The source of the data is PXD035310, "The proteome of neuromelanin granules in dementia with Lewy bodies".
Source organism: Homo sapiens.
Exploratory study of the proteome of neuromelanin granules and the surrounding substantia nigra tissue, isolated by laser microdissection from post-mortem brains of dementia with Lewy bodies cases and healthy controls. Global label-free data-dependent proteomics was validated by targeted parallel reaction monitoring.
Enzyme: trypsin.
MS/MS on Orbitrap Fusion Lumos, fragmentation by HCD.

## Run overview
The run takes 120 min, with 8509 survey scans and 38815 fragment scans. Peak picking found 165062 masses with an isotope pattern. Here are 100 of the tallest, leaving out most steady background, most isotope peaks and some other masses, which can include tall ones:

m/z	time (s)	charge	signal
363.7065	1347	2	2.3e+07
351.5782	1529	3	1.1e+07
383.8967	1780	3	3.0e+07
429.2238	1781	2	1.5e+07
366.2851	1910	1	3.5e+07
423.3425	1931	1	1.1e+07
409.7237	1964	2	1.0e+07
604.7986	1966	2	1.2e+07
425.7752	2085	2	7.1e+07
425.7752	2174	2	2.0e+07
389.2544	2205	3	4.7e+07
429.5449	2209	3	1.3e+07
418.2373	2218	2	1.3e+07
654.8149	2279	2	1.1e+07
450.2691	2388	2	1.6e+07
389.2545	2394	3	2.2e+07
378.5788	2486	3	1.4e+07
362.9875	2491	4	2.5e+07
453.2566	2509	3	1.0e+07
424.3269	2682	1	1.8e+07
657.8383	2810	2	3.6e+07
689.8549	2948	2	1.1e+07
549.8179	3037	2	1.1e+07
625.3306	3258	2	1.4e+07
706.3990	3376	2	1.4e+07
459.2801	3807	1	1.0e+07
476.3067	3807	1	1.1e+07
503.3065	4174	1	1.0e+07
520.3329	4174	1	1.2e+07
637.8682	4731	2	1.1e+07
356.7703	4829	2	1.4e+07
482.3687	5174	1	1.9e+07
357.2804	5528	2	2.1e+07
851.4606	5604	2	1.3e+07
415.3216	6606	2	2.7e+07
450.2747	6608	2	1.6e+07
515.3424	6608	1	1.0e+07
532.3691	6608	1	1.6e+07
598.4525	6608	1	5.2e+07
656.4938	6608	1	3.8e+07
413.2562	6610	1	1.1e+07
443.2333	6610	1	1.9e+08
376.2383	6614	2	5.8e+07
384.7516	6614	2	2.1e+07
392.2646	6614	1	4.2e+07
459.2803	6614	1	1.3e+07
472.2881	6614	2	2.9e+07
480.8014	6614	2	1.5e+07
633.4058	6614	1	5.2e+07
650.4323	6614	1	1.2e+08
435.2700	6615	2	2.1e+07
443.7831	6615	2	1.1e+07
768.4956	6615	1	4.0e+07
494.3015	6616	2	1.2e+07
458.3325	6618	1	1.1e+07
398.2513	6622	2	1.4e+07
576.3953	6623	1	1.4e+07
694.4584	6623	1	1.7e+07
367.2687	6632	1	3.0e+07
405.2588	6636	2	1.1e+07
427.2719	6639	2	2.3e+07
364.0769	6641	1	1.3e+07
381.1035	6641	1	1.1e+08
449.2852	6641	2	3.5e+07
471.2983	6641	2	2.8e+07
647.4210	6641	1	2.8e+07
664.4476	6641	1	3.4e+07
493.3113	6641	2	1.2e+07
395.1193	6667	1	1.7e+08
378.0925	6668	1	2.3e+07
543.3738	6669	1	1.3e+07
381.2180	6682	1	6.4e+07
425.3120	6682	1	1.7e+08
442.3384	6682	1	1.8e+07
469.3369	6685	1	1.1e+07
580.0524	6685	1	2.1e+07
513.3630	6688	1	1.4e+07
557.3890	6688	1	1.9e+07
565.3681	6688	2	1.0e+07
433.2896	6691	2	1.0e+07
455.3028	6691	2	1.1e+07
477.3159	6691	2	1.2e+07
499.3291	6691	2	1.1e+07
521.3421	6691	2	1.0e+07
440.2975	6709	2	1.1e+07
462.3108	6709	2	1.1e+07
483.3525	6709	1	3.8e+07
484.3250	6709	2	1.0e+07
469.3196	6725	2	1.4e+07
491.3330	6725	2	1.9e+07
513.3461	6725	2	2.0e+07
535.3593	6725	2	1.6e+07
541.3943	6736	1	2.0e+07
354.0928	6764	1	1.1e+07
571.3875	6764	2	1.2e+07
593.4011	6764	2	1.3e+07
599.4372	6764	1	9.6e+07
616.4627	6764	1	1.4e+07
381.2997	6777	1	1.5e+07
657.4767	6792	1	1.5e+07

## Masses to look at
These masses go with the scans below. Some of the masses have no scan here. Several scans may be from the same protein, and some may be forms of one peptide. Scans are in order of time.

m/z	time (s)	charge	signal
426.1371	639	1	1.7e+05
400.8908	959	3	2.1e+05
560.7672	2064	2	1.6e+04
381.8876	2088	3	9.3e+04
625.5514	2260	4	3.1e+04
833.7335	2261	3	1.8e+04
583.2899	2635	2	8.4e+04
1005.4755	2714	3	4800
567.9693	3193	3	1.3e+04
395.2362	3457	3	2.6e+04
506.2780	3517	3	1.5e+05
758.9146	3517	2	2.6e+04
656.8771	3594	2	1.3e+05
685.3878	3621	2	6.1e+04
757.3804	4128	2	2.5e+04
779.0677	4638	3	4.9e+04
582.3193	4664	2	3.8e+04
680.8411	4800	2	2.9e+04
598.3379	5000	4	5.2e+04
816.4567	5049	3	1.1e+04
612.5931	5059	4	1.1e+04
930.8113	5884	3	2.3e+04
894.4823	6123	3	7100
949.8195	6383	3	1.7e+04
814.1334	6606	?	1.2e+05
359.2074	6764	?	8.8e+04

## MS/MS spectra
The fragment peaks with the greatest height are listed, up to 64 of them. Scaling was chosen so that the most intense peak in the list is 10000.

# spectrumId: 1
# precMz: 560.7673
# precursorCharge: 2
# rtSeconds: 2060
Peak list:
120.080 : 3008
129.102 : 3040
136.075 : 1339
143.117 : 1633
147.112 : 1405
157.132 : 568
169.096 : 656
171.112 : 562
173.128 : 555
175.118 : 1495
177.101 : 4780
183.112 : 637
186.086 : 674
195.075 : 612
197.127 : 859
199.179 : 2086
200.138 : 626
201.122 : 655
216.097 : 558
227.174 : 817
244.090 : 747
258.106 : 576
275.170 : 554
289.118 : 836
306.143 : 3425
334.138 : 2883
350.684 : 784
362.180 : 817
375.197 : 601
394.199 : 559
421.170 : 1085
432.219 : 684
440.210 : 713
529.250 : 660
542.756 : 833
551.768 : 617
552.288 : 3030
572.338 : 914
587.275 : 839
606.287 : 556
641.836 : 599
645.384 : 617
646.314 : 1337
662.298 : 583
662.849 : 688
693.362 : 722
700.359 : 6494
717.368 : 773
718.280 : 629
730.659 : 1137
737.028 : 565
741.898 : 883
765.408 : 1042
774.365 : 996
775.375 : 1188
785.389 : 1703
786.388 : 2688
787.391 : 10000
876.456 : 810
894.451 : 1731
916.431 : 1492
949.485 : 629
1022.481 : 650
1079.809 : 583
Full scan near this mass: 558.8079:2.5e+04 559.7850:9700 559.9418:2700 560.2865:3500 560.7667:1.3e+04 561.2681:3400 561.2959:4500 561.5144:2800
Rank 1: [Carbamidomethyl]-FESPEVAER, 0.80
Source protein: Heterogeneous nuclear ribonucleoprotein M (HNRNPM, P52272), if the peptide is right
Marked peaks:
175.118 → y1
375.197 → y3
700.359 → y6
350.684 → y6^2+
787.391 → y7
394.199 → y7^2+
916.431 → y8
334.138 → b2
421.170 → b3
177.101 → a1
306.143 → a2
143.117 → internal-VA-CO
171.112 → internal-VA
120.080 → imm. F

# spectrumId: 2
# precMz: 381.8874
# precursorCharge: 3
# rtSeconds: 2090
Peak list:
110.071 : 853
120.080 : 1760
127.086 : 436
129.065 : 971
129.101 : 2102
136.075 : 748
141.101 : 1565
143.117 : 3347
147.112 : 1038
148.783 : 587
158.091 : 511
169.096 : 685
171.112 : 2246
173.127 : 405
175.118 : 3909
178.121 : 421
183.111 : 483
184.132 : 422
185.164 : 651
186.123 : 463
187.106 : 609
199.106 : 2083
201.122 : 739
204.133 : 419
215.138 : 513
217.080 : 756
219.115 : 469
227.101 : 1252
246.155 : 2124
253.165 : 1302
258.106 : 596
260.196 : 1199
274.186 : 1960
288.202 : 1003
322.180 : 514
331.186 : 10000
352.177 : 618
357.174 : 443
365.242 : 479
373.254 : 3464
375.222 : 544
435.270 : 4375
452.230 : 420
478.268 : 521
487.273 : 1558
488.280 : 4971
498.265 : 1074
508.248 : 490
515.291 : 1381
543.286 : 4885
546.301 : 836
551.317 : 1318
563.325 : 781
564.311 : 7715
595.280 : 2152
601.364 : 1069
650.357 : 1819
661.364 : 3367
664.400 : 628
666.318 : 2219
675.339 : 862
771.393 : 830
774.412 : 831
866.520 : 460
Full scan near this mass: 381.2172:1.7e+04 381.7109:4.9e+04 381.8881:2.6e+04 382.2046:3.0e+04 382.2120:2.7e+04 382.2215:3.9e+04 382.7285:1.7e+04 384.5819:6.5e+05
Rank 1: [Carbamidomethyl]-LRSELDVVR, 0.80; or LRSE[Carbamidomethyl]LDVVR, 0.05
Source protein: TOM1-like protein 2 (TOM1L2, Q6ZVM7)
Marked peaks under the best match:
175.118 → y1
274.186 → y2
373.254 → y3
488.280 → y4
601.364 → y5
487.273 → y8^2+
171.112 → b1
543.286 → b4
771.393 → b6
158.091 → y1-NH3
478.268 → y8-H2O^2+
143.117 → a1
515.291 → a4

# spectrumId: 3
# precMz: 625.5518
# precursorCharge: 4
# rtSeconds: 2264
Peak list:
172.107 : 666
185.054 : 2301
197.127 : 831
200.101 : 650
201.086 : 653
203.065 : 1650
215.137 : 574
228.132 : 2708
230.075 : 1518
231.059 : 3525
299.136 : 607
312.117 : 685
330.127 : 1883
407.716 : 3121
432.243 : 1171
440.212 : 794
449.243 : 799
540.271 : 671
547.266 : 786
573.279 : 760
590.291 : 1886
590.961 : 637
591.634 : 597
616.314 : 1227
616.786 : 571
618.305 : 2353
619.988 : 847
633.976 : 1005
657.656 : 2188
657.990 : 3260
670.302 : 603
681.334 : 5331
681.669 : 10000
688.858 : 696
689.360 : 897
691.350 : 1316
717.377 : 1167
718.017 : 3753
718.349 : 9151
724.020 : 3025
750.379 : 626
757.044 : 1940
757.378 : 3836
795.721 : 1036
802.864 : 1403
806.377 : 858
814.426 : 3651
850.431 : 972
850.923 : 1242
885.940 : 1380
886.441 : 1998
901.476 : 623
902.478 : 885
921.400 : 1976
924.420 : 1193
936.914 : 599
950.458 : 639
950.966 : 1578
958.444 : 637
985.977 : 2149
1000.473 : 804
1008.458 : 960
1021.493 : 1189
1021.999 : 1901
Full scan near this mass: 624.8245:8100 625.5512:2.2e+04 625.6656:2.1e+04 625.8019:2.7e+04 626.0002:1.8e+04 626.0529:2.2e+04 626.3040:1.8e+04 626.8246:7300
Rank 1: DDVQAAEAEANKKDEAPVADGVEK, 0.99
Source protein: Neuromodulin (GAP43, P17677)
Marked peaks:
432.243 → y4
547.266 → y5
618.305 → y6
717.377 → y7
814.426 → y8
407.716 → y8^2+
750.379 → y14^2+
850.431 → y16^2+
885.940 → y17^2+
590.961 → y17^3+
950.458 → y18^2+
633.976 → y18^3+
985.977 → y19^2+
657.656 → y19^3+
1021.493 → y20^2+
681.334 → y20^3+
724.020 → y21^3+
757.044 → y22^3+
231.059 → b2
330.127 → b3
312.117 → b3-H2O
203.065 → a2
440.212 → internal-PVADG
657.990 → y19^3+ iso1
681.669 → y20^3+ iso1
757.378 → y22^3+ iso1
886.441 → y17^2+ iso1
1021.999 → y20^2+ iso1

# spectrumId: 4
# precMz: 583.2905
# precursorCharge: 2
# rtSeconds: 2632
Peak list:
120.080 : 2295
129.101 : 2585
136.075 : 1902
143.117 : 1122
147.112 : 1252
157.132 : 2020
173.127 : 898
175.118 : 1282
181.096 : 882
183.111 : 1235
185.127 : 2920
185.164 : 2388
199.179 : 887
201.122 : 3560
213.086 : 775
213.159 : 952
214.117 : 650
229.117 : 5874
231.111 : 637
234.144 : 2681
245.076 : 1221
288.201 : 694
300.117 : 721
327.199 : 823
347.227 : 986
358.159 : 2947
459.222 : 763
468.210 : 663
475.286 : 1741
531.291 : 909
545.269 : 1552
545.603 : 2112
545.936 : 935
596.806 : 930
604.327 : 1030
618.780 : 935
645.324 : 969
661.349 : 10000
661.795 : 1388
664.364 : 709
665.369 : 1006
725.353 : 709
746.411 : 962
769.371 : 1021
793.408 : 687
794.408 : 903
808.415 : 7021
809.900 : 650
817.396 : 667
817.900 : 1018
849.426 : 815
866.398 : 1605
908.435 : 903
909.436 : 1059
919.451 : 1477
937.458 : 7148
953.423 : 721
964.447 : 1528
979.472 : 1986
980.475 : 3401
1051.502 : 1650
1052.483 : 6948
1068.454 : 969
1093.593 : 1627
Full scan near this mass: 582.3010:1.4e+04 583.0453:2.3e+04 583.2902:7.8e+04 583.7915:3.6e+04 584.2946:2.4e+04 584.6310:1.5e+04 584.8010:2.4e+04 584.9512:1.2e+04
Rank 1: LDEFGEQLSK, 0.99
Source protein: Sarcoplasmic/endoplasmic reticulum calcium ATPase 2 (ATP2A2, P16615) (or a close relative)
Marked peaks:
147.112 → y1
234.144 → y2
347.227 → y3
475.286 → y4
604.327 → y5
661.349 → y6
808.415 → y7
937.458 → y8
1052.483 → y9
229.117 → b2
358.159 → b3
129.101 → y1-H2O
919.451 → y8-H2O
201.122 → a2
245.076 → internal-DE
120.080 → imm. F

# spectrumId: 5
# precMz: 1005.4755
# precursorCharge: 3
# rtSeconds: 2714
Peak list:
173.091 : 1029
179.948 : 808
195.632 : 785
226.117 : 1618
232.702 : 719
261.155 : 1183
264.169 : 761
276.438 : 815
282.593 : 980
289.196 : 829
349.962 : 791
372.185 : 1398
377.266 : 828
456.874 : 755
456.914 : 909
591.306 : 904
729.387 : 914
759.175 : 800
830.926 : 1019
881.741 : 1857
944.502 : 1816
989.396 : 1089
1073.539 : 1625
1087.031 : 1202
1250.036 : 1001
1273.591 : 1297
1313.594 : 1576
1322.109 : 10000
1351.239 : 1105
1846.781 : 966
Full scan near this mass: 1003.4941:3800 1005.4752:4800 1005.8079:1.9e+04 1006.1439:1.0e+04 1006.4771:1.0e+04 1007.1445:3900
Rank 1: ATAQPPTETGESSQAEENIEAVDETK[Carbamidomethyl]PK, 0.15; or ATAQPPTETGESSQAEENIEAVD[Carbamidomethyl]ETKPK, 0.10; or ATAQPPTETGESSQAEENIEAVDE[Carbamidomethyl]TKPK, 0.10
Source protein: Neuromodulin (GAP43, P17677), if the peptide is right
Marked peaks under the best match:
944.502 → y8
1073.539 → y9
1273.591 → y23^2+
1322.109 → y24^2+
173.091 → b2
372.185 → b4
1313.594 → y24-NH3^2+
226.117 → b3-H2O

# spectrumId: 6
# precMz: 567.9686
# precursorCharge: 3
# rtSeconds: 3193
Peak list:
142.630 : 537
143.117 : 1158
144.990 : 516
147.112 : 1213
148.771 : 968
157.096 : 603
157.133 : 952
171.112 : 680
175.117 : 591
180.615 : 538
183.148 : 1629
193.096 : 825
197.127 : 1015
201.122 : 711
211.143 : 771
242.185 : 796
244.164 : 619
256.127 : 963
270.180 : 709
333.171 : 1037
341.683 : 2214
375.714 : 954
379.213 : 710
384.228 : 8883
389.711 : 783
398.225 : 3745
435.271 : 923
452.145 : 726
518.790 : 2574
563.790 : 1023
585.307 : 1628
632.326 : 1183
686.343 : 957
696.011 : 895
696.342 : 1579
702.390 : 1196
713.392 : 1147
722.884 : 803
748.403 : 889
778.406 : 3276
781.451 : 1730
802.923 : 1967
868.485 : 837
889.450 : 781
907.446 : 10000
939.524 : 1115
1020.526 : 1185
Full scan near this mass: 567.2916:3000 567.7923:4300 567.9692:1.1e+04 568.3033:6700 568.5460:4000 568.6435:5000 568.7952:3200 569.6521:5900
Rank 1: [Carbamidomethyl]-RKENPIEDDLIFR, 0.60; or RK[Carbamidomethyl]ENPIEDDLIFR, 0.05
Source protein: Tripartite motif-containing protein 2 (TRIM2, Q9C040), if the peptide is right
Marked peaks under the best match:
175.117 → y1
435.271 → y3
778.406 → y6
907.446 → y7
1020.526 → y8
585.307 → b4
341.683 → b5^2+
398.225 → b6^2+
333.171 → b5-NH3^2+

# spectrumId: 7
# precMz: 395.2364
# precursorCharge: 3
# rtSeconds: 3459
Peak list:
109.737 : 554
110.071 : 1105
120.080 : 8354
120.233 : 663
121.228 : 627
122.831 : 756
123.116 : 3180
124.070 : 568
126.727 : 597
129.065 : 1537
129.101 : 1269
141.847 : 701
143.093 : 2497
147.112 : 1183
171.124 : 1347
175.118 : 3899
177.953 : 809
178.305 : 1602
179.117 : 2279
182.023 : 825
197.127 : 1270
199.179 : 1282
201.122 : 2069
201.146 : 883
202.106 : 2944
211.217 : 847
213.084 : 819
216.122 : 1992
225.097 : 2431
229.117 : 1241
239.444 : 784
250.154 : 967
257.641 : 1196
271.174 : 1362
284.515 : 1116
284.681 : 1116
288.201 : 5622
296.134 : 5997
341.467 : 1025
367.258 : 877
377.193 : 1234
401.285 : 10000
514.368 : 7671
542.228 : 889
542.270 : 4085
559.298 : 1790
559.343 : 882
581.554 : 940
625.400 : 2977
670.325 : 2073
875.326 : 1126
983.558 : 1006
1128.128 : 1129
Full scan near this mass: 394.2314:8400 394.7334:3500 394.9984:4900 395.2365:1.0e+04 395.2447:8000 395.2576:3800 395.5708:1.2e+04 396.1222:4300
Rank 1: SHAVFQIILR, 0.99
Source protein: Kinesin-like protein KIF2A (KIF2A, O00139)
Marked peaks:
175.118 → y1
288.201 → y2
401.285 → y3
201.146 → y3^2+
514.368 → y4
225.097 → b2
296.134 → b3
542.270 → b5
670.325 → b6
271.174 → y2-NH3
625.400 → y5-NH3
377.193 → b4-H2O
110.071 → imm. H
120.080 → imm. F

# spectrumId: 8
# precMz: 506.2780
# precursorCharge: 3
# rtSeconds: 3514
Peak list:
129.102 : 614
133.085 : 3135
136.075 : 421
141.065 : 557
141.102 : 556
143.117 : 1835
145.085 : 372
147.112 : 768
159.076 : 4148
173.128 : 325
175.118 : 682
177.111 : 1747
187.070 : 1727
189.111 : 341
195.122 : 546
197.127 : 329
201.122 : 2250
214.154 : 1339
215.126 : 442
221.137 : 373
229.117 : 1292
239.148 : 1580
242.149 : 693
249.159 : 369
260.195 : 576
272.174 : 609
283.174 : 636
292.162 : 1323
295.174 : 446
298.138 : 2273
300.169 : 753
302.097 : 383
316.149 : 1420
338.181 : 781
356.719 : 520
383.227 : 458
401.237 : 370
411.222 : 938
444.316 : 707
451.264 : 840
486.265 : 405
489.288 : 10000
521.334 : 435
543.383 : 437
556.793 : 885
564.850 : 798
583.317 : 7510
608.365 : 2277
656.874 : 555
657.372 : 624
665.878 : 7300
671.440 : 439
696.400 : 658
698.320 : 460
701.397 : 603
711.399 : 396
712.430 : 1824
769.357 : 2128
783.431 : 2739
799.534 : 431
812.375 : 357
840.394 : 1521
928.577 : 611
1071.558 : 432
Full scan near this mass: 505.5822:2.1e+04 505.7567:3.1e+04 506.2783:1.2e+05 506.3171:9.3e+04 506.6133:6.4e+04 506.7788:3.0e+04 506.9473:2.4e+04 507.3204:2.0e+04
Rank 1: DADSSIEKQVALLK, 0.99
Source protein: Protachykinin-1 (TAC1, P20366)
Marked peaks:
147.112 → y1
260.195 → y2
444.316 → y4
543.383 → y5
671.440 → y6
799.534 → y7
928.577 → y8
521.334 → y9^2+
564.850 → y10^2+
608.365 → y11^2+
665.878 → y12^2+
701.397 → y13^2+
187.070 → b2
302.097 → b3
129.102 → y1-H2O
656.874 → y12-H2O^2+
657.372 → y12-NH3^2+
159.076 → a2

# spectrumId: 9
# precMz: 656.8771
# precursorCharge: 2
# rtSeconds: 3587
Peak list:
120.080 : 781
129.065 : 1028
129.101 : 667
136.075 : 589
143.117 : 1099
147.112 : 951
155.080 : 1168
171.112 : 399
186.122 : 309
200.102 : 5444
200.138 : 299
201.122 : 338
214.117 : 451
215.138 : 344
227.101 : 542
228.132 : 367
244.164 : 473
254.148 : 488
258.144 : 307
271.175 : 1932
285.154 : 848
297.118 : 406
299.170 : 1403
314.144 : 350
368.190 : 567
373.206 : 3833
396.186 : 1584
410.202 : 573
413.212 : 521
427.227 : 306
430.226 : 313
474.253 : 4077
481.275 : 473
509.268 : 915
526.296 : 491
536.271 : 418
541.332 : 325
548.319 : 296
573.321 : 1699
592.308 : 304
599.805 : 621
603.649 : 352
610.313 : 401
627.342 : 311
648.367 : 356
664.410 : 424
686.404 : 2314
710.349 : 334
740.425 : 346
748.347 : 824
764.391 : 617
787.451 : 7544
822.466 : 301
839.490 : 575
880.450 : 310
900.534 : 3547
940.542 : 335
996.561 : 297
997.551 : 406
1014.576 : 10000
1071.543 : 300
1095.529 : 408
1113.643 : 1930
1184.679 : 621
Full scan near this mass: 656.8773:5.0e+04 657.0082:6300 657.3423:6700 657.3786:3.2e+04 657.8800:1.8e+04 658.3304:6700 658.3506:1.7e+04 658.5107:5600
Rank 1: GAAVNLTLVTPEK, 0.99
Source protein: Mitochondrial glutamate carrier 1 (SLC25A22, Q9H936) (or a close relative)
Marked peaks:
147.112 → y1
373.206 → y3
474.253 → y4
573.321 → y5
686.404 → y6
787.451 → y7
900.534 → y8
1014.576 → y9
1113.643 → y10
1184.679 → y11
129.065 → b2
200.102 → b3
299.170 → b4
413.212 → b5
526.296 → b6
627.342 → b7
740.425 → b8
839.490 → b9
940.542 → b10
129.101 → y1-H2O
258.144 → y2-H2O
996.561 → y9-H2O
997.551 → y9-NH3
548.319 → y10-H2O^2+
396.186 → b5-NH3
509.268 → b6-NH3
610.313 → b7-NH3
822.466 → b9-NH3
271.175 → a4
143.117 → internal-AV-CO
171.112 → internal-AV
186.122 → internal-VN-CO
200.138 → internal-NL-CO
201.122 → internal-VT
214.117 → internal-VN
215.138 → internal-LT
227.101 → internal-PE
228.132 → internal-NL
285.154 → internal-AVN

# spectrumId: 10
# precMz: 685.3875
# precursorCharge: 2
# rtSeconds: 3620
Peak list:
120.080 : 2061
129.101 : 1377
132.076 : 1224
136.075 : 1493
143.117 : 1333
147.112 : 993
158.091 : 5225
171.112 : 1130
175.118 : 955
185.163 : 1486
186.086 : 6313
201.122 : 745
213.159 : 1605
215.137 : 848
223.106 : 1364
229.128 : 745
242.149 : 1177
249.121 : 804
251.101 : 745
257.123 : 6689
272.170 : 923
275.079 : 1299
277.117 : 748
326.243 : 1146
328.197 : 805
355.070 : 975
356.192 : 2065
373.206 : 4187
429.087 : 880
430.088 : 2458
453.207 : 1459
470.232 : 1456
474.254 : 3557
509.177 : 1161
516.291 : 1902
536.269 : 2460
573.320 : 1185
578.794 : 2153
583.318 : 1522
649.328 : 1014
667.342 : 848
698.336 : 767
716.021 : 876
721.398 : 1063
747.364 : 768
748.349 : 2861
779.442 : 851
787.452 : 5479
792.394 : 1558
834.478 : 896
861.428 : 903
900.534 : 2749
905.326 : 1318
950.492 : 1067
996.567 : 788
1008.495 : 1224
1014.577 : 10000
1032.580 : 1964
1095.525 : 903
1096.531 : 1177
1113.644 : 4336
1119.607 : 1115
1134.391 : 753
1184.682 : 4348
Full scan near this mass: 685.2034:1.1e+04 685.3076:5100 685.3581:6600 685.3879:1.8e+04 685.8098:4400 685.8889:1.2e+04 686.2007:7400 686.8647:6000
Compared with scan 9, this peptide measures about 57.02 Da heavier. The peaks in common include scan 9's y3, y4, y5, y7, y8, y9, y10 and y11. Moved by the same mass: scan 9's b2 to 186.086, b3 to 257.123, b4 to 356.192, b5 to 470.232, b6 to 583.318.
Rank 1: [Carbamidomethyl]-GAAVNLTLVTPEK, 0.70
Source protein: Mitochondrial glutamate carrier 1 (SLC25A22, Q9H936) (or a close relative), if the peptide is right
Marked peaks:
147.112 → y1
373.206 → y3
474.254 → y4
573.320 → y5
787.452 → y7
900.534 → y8
1014.577 → y9
1113.644 → y10
1184.682 → y11
186.086 → b2
257.123 → b3
356.192 → b4
470.232 → b5
583.318 → b6
129.101 → y1-H2O
996.567 → y9-H2O
453.207 → b5-NH3
667.342 → b7-NH3
779.442 → b8-H2O
158.091 → a2
229.128 → a3
328.197 → a4
143.117 → internal-AV-CO
171.112 → internal-AV
185.163 → internal-LV-CO
201.122 → internal-VT
213.159 → internal-LV
215.137 → internal-LT
242.149 → internal-AAV

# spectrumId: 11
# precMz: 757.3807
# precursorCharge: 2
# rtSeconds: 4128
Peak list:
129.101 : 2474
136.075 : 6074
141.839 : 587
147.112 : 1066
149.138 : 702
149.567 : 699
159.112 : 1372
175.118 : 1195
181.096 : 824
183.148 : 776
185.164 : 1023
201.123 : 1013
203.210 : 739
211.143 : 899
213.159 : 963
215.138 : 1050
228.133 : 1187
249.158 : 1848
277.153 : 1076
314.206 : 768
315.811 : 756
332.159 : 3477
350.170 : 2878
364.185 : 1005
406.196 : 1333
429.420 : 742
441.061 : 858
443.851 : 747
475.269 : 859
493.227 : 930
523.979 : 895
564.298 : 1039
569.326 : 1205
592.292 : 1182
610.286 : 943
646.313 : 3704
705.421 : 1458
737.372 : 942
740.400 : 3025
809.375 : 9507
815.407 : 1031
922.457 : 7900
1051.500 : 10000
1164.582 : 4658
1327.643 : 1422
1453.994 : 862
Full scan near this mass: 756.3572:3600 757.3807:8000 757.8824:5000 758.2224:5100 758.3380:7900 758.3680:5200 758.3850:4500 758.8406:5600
Rank 1: VSYLEIYNEEVR, 0.99
Source protein: Kinesin-like protein KIF3A (KIF3A, Q9Y496)
Marked peaks:
175.118 → y1
646.313 → y5
809.375 → y6
922.457 → y7
1051.500 → y8
1164.582 → y9
1327.643 → y10
350.170 → b3
592.292 → b5
332.159 → b3-H2O
159.112 → a2
564.298 → a5
249.158 → internal-YL-CO
277.153 → internal-YL
364.185 → internal-SYL
406.196 → internal-YLE
493.227 → internal-SYLE
136.075 → imm. Y

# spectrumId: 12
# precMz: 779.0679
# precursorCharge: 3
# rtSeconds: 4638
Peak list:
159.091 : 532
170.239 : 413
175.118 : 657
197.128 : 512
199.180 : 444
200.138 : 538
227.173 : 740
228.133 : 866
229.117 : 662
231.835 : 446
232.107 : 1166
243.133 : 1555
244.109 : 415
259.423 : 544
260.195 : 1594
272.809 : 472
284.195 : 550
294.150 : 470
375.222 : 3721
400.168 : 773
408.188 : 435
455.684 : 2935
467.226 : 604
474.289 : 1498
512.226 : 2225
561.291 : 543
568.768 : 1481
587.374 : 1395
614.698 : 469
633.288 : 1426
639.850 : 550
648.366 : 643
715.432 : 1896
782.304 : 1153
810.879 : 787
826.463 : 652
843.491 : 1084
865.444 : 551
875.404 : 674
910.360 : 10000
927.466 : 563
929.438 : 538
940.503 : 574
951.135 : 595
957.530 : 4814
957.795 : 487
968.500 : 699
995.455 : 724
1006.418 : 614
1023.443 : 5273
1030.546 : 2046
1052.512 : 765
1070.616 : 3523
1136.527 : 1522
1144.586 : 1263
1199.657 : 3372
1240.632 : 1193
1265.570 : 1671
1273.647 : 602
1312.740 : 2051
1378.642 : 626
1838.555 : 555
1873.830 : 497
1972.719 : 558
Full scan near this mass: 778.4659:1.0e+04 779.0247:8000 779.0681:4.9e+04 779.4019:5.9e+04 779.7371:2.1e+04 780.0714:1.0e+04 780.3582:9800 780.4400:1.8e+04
Rank 1: NGGHETDAQILELNQQLVDLK, 0.99
Source protein: Microtubule-associated protein RP/EB family member 3 (MAPRE3, Q9UPY8)
Marked peaks:
260.195 → y2
375.222 → y3
474.289 → y4
587.374 → y5
715.432 → y6
843.491 → y7
957.530 → y8
1070.616 → y9
1199.657 → y10
1312.740 → y11
782.304 → b8
910.360 → b9
455.684 → b9^2+
1023.443 → b10
512.226 → b10^2+
1136.527 → b11
568.768 → b11^2+
1265.570 → b12
633.288 → b12^2+
1378.642 → b13
810.879 → b15^2+
826.463 → y7-NH3
940.503 → y8-NH3
648.366 → y11-NH3^2+
1006.418 → b10-NH3
995.455 → a10
199.180 → internal-IL-CO
200.138 → internal-LN-CO
227.173 → internal-IL
228.133 → internal-LN
229.117 → internal-DL
243.133 → internal-LE

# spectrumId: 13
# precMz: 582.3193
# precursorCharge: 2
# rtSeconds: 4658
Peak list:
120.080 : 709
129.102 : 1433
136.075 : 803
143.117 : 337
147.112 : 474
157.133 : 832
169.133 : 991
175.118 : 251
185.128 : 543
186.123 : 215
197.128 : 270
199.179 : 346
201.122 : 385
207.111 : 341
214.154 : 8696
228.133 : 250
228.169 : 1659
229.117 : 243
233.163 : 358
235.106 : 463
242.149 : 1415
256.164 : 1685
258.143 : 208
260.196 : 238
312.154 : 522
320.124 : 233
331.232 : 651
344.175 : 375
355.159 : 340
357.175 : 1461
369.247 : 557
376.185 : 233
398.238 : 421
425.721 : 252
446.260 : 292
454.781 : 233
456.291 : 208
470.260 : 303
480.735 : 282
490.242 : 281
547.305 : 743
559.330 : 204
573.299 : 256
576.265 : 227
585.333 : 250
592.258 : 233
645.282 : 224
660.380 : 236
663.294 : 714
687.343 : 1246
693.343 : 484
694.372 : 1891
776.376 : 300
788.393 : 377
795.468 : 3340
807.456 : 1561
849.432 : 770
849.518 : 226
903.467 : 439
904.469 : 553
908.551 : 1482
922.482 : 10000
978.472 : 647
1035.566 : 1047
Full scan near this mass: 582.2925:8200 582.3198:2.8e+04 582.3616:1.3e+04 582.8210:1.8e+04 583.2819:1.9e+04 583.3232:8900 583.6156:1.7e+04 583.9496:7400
Rank 1: [Carbamidomethyl]-AIDLFTDAIK, 0.70
Source protein: Hsc70-interacting protein (ST13, P50502) (or a close relative), if the peptide is right
Marked peaks:
147.112 → y1
260.196 → y2
331.232 → y3
446.260 → y4
547.305 → y5
694.372 → y6
807.456 → y7
922.482 → y8
1035.566 → y9
242.149 → b2
357.175 → b3
470.260 → b4
129.102 → y1-H2O
904.469 → y8-H2O
214.154 → a2
157.133 → internal-AI-CO
185.128 → internal-AI
201.122 → internal-ID-CO
229.117 → internal-ID
376.185 → internal-DLF
120.080 → imm. F

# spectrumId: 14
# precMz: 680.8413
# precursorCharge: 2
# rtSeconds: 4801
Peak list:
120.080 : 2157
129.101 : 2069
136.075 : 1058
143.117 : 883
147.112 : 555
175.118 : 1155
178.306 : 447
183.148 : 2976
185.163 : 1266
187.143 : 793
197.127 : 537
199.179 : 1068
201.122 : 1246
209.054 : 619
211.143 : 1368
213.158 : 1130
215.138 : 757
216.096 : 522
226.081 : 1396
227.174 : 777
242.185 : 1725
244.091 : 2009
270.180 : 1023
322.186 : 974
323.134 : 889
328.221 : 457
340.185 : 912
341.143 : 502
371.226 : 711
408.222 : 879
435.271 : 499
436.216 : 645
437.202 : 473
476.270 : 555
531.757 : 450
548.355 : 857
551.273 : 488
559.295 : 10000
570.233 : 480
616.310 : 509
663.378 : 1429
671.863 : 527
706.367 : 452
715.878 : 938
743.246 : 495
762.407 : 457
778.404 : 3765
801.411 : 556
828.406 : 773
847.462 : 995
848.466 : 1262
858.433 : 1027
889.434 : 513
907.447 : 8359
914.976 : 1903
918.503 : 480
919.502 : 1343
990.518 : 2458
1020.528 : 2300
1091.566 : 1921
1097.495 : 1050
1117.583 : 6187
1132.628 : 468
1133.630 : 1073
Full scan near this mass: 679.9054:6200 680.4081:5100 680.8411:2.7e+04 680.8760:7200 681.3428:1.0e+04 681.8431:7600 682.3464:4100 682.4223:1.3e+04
Rank 1: ENPIEDDLIFR, 0.99
Source protein: Tripartite motif-containing protein 2 (TRIM2, Q9C040)
Marked peaks:
175.118 → y1
322.186 → y2
435.271 → y3
548.355 → y4
663.378 → y5
778.404 → y6
907.447 → y7
1020.528 → y8
1117.583 → y9
559.295 → y9^2+
616.310 → y10^2+
244.091 → b2
341.143 → b3
889.434 → y7-H2O
226.081 → b2-H2O
323.134 → b3-H2O
436.216 → b4-H2O
437.202 → b4-NH3
216.096 → a2
183.148 → internal-PI-CO
199.179 → internal-LI-CO
211.143 → internal-PI
227.174 → internal-LI
340.185 → internal-PIE
570.233 → internal-PIEDD
120.080 → imm. F

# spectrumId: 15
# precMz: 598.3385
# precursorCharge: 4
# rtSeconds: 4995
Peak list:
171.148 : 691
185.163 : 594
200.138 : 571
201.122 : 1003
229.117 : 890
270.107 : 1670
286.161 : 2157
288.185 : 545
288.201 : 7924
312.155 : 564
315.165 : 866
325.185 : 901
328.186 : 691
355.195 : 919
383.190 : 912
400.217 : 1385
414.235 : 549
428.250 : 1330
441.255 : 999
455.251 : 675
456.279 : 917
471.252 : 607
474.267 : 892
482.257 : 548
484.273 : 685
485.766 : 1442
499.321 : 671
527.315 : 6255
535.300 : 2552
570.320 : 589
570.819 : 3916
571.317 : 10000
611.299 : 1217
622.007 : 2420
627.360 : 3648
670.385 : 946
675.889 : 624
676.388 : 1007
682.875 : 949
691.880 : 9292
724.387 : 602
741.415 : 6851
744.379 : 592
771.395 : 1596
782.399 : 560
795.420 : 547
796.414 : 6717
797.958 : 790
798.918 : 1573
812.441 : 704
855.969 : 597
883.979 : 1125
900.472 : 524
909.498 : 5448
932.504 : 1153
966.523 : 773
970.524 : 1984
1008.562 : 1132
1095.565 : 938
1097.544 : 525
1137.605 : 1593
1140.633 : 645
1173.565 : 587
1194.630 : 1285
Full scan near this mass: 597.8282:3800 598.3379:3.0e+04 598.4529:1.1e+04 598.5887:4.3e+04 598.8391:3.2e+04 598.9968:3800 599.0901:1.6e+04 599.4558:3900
Rank 1: AKDIVPGDIVEIAVGDKVPADIR, 0.99
Source protein: Sarcoplasmic/endoplasmic reticulum calcium ATPase 2 (ATP2A2, P16615)
Marked peaks:
288.201 → y2
474.267 → y4
571.317 → y5
286.161 → y5^2+
670.385 → y6
970.524 → y9
485.766 → y9^2+
535.300 → y10^2+
1140.633 → y11
570.819 → y11^2+
627.360 → y12^2+
691.880 → y13^2+
741.415 → y14^2+
797.958 → y15^2+
883.979 → y17^2+
932.504 → y18^2+
622.007 → y18^3+
200.138 → b2
315.165 → b3
428.250 → b4
527.315 → b5
796.414 → b8
909.498 → b9
455.251 → b9^2+
1008.562 → b10
1137.605 → b11
682.875 → y13-H2O^2+
499.321 → a5
201.122 → internal-DI-CO
229.117 → internal-DI
270.107 → internal-PGD
328.186 → internal-DIV
383.190 → internal-PGDI
400.217 → internal-VGDK
456.279 → internal-KDIV
482.257 → internal-PGDIV
611.299 → internal-PGDIVE

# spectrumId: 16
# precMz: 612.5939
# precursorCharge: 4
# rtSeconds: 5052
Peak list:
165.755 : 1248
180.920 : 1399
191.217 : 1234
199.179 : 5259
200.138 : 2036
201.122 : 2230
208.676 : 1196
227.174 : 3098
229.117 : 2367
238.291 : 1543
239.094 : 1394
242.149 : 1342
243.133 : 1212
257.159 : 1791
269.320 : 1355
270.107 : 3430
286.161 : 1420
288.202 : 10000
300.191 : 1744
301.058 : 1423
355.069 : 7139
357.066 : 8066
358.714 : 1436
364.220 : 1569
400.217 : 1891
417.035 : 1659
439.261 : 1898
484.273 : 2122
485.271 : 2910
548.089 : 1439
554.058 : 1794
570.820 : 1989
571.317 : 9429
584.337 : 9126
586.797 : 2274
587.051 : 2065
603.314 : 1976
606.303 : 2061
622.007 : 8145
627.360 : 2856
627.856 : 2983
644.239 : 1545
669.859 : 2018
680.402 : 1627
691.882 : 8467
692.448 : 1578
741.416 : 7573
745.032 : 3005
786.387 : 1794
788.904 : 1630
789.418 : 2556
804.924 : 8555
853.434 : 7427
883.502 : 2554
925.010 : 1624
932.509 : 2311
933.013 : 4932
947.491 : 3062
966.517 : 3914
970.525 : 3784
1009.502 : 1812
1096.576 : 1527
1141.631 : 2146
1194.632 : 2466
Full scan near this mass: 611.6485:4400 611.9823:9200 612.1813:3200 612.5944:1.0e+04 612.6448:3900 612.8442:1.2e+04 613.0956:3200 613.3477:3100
Rank 1: AK[Carbamidomethyl]DIVPGDIVEIAVGDKVPADIR, 0.35; or AKD[Carbamidomethyl]IVPGDIVEIAVGDKVPADIR, 0.25; or [Carbamidomethyl]-AKDIVPGDIVEIAVGDKVPADIR, 0.15
Source protein: Sarcoplasmic/endoplasmic reticulum calcium ATPase 2 (ATP2A2, P16615), if the peptide is right
Marked peaks under the best match:
288.202 → y2
571.317 → y5
286.161 → y5^2+
970.525 → y9
570.820 → y11^2+
627.360 → y12^2+
691.882 → y13^2+
741.416 → y14^2+
932.509 → y18^2+
622.007 → y18^3+
257.159 → b2
485.271 → b4
584.337 → b5
853.434 → b8
966.517 → b9
1194.632 → b11
201.122 → internal-DI-CO
229.117 → internal-DI
243.133 → internal-EI
270.107 → internal-PGD
400.217 → internal-VGDK
627.856 → y12^2+ iso1
933.013 → y18^2+ iso1

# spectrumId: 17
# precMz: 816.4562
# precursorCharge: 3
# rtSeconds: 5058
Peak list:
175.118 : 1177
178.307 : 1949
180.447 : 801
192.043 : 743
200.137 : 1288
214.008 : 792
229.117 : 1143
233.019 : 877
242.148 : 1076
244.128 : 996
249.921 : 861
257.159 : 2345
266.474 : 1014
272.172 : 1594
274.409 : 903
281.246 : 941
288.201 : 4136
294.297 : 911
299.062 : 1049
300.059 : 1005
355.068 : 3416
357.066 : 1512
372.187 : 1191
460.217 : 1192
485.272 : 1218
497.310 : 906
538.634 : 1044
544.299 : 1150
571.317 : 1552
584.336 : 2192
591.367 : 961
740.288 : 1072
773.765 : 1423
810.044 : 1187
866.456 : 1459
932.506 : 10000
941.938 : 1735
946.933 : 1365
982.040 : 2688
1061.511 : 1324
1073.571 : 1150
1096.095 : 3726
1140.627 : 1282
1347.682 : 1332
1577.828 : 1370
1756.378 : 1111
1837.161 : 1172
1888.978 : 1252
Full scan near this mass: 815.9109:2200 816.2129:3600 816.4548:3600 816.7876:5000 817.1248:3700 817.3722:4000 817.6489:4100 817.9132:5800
Rank 1: [Carbamidomethyl]-AKDIVPGDIVEIAVGDKVPADIR, 0.30; or AK[Carbamidomethyl]DIVPGDIVEIAVGDKVPADIR, 0.05
Source protein: Sarcoplasmic/endoplasmic reticulum calcium ATPase 2 (ATP2A2, P16615), if the peptide is right
Marked peaks under the best match:
175.118 → y1
288.201 → y2
571.317 → y5
1140.627 → y11
932.506 → y18^2+
982.040 → y19^2+
1096.095 → y21^2+
773.765 → y22^3+
257.159 → b2
372.187 → b3
485.272 → b4
584.336 → b5
229.117 → internal-DI
244.128 → internal-KD

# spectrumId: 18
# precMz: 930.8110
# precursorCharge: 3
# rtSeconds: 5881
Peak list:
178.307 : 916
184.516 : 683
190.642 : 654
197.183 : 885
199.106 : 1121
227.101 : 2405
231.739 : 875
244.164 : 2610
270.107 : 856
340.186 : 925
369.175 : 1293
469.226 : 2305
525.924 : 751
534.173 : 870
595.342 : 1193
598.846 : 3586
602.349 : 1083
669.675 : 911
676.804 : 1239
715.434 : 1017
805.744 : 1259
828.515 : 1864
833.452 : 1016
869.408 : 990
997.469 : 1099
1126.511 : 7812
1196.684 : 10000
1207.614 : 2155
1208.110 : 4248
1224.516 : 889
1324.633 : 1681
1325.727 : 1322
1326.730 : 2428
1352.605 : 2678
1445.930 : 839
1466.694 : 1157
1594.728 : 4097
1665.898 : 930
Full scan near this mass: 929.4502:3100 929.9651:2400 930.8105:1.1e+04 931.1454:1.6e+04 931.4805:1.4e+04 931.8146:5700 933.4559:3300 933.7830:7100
Rank 1: ILFHGEGDQEPELEPGDVIIVLDQK, 0.90
Source protein: DnaJ homolog subfamily A member 4 (DNAJA4, Q8WW22)
Marked peaks:
602.349 → y5
715.434 → y6
828.515 → y7
1196.684 → y11
598.846 → y11^2+
1325.727 → y12
869.408 → b8
997.469 → b9
1126.511 → b10
1352.605 → b12
676.804 → b12^2+
1594.728 → b14
199.106 → internal-EP-CO
227.101 → internal-EP
270.107 → internal-PGD
340.186 → internal-PEL
369.175 → internal-PGDV
469.226 → internal-EPEL
595.342 → internal-PGDVII

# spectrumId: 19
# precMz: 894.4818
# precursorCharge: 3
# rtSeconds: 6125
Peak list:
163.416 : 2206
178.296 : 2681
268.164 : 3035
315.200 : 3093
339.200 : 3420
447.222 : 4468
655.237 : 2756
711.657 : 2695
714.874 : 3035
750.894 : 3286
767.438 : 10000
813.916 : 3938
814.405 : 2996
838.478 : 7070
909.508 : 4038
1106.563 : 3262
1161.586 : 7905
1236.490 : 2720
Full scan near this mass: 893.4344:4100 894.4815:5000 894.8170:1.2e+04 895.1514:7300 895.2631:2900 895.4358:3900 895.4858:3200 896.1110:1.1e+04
Rank 1: FLADPSAFVAAAPVAAATTAAPAAAAAPAK, 0.60
Source protein: Large ribosomal subunit protein uL10 (RPLP0, P05388), if the peptide is right
Marked peaks:
315.200 → y3
767.438 → y9
838.478 → y10
909.508 → y11
447.222 → b4
1161.586 → b12
268.164 → internal-APV
339.200 → internal-AAPV

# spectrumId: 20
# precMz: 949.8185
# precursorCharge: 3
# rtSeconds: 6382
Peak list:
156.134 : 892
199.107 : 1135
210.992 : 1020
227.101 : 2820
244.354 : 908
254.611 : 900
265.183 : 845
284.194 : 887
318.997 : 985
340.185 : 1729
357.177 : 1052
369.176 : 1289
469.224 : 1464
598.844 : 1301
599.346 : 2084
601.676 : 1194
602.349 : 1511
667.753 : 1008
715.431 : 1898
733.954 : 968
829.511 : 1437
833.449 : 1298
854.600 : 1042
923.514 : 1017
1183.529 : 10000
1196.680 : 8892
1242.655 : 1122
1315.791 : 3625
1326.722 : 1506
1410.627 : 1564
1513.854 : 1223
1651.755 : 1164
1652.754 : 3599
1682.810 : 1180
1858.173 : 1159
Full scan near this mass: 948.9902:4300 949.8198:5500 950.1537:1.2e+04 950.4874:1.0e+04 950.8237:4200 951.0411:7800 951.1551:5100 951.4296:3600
Rank 1: [Carbamidomethyl]-ILFHGEGDQEPELEPGDVIIVLDQK, 0.30
Source protein: DnaJ homolog subfamily A member 4 (DNAJA4, Q8WW22), if the peptide is right
Marked peaks:
602.349 → y5
715.431 → y6
1196.680 → y11
598.844 → y11^2+
284.194 → b2
1183.529 → b10
1651.755 → b14
340.185 → internal-PEL
357.177 → internal-LDQ
369.176 → internal-PGDV
469.224 → internal-EPEL

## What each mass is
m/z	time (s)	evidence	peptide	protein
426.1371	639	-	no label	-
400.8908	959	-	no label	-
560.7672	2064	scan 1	[Carbamidomethyl]-FESPEVAER (uncertain)	HNRNPM, if the peptide is right
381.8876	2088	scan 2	[Carbamidomethyl]-LRSELDVVR (site uncertain)	TOM1L2
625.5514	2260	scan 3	DDVQAAEAEANKKDEAPVADGVEK	GAP43
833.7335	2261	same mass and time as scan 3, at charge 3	DDVQAAEAEANKKDEAPVADGVEK	GAP43
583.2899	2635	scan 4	LDEFGEQLSK	ATP2A2 (or a close relative)
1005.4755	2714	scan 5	ATAQPPTETGESSQAEENIEAVDETK[Carbamidomethyl]PK (only a guess)	GAP43, if the peptide is right
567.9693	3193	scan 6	[Carbamidomethyl]-RKENPIEDDLIFR (uncertain)	TRIM2, if the peptide is right
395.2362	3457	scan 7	SHAVFQIILR	KIF2A
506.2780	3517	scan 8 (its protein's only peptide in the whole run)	DADSSIEKQVALLK	TAC1 (rests on one peptide)
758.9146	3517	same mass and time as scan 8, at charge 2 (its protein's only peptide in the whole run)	DADSSIEKQVALLK	TAC1 (rests on one peptide)
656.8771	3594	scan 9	GAAVNLTLVTPEK	SLC25A22 (or a close relative)
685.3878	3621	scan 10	[Carbamidomethyl]-GAAVNLTLVTPEK (uncertain)	SLC25A22 (or a close relative), if the peptide is right
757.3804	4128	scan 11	VSYLEIYNEEVR	KIF3A
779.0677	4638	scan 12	NGGHETDAQILELNQQLVDLK	MAPRE3
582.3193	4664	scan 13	[Carbamidomethyl]-AIDLFTDAIK (uncertain)	ST13 (or a close relative), if the peptide is right
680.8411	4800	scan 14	ENPIEDDLIFR	TRIM2
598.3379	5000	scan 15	AKDIVPGDIVEIAVGDKVPADIR	ATP2A2
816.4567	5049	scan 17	[Carbamidomethyl]-AKDIVPGDIVEIAVGDKVPADIR (only a guess)	ATP2A2, if the peptide is right
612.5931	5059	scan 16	AK[Carbamidomethyl]DIVPGDIVEIAVGDKVPADIR (only a guess)	ATP2A2, if the peptide is right
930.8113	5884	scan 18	ILFHGEGDQEPELEPGDVIIVLDQK	DNAJA4
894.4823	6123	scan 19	FLADPSAFVAAAPVAAATTAAPAAAAAPAK (uncertain)	RPLP0, if the peptide is right
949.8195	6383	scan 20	[Carbamidomethyl]-ILFHGEGDQEPELEPGDVIIVLDQK (only a guess)	DNAJA4, if the peptide is right
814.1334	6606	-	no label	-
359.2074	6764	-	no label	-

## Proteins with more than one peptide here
- Scans 4 and 15: 2 peptides of Sarcoplasmic/endoplasmic reticulum calcium ATPase 2 (ATP2A2, P16615). These scans cover residues 142-164 and 253-262 of its 1042 residues. 1 of the peptides could also come from a close relative. Scans 16 and 17 may belong here too.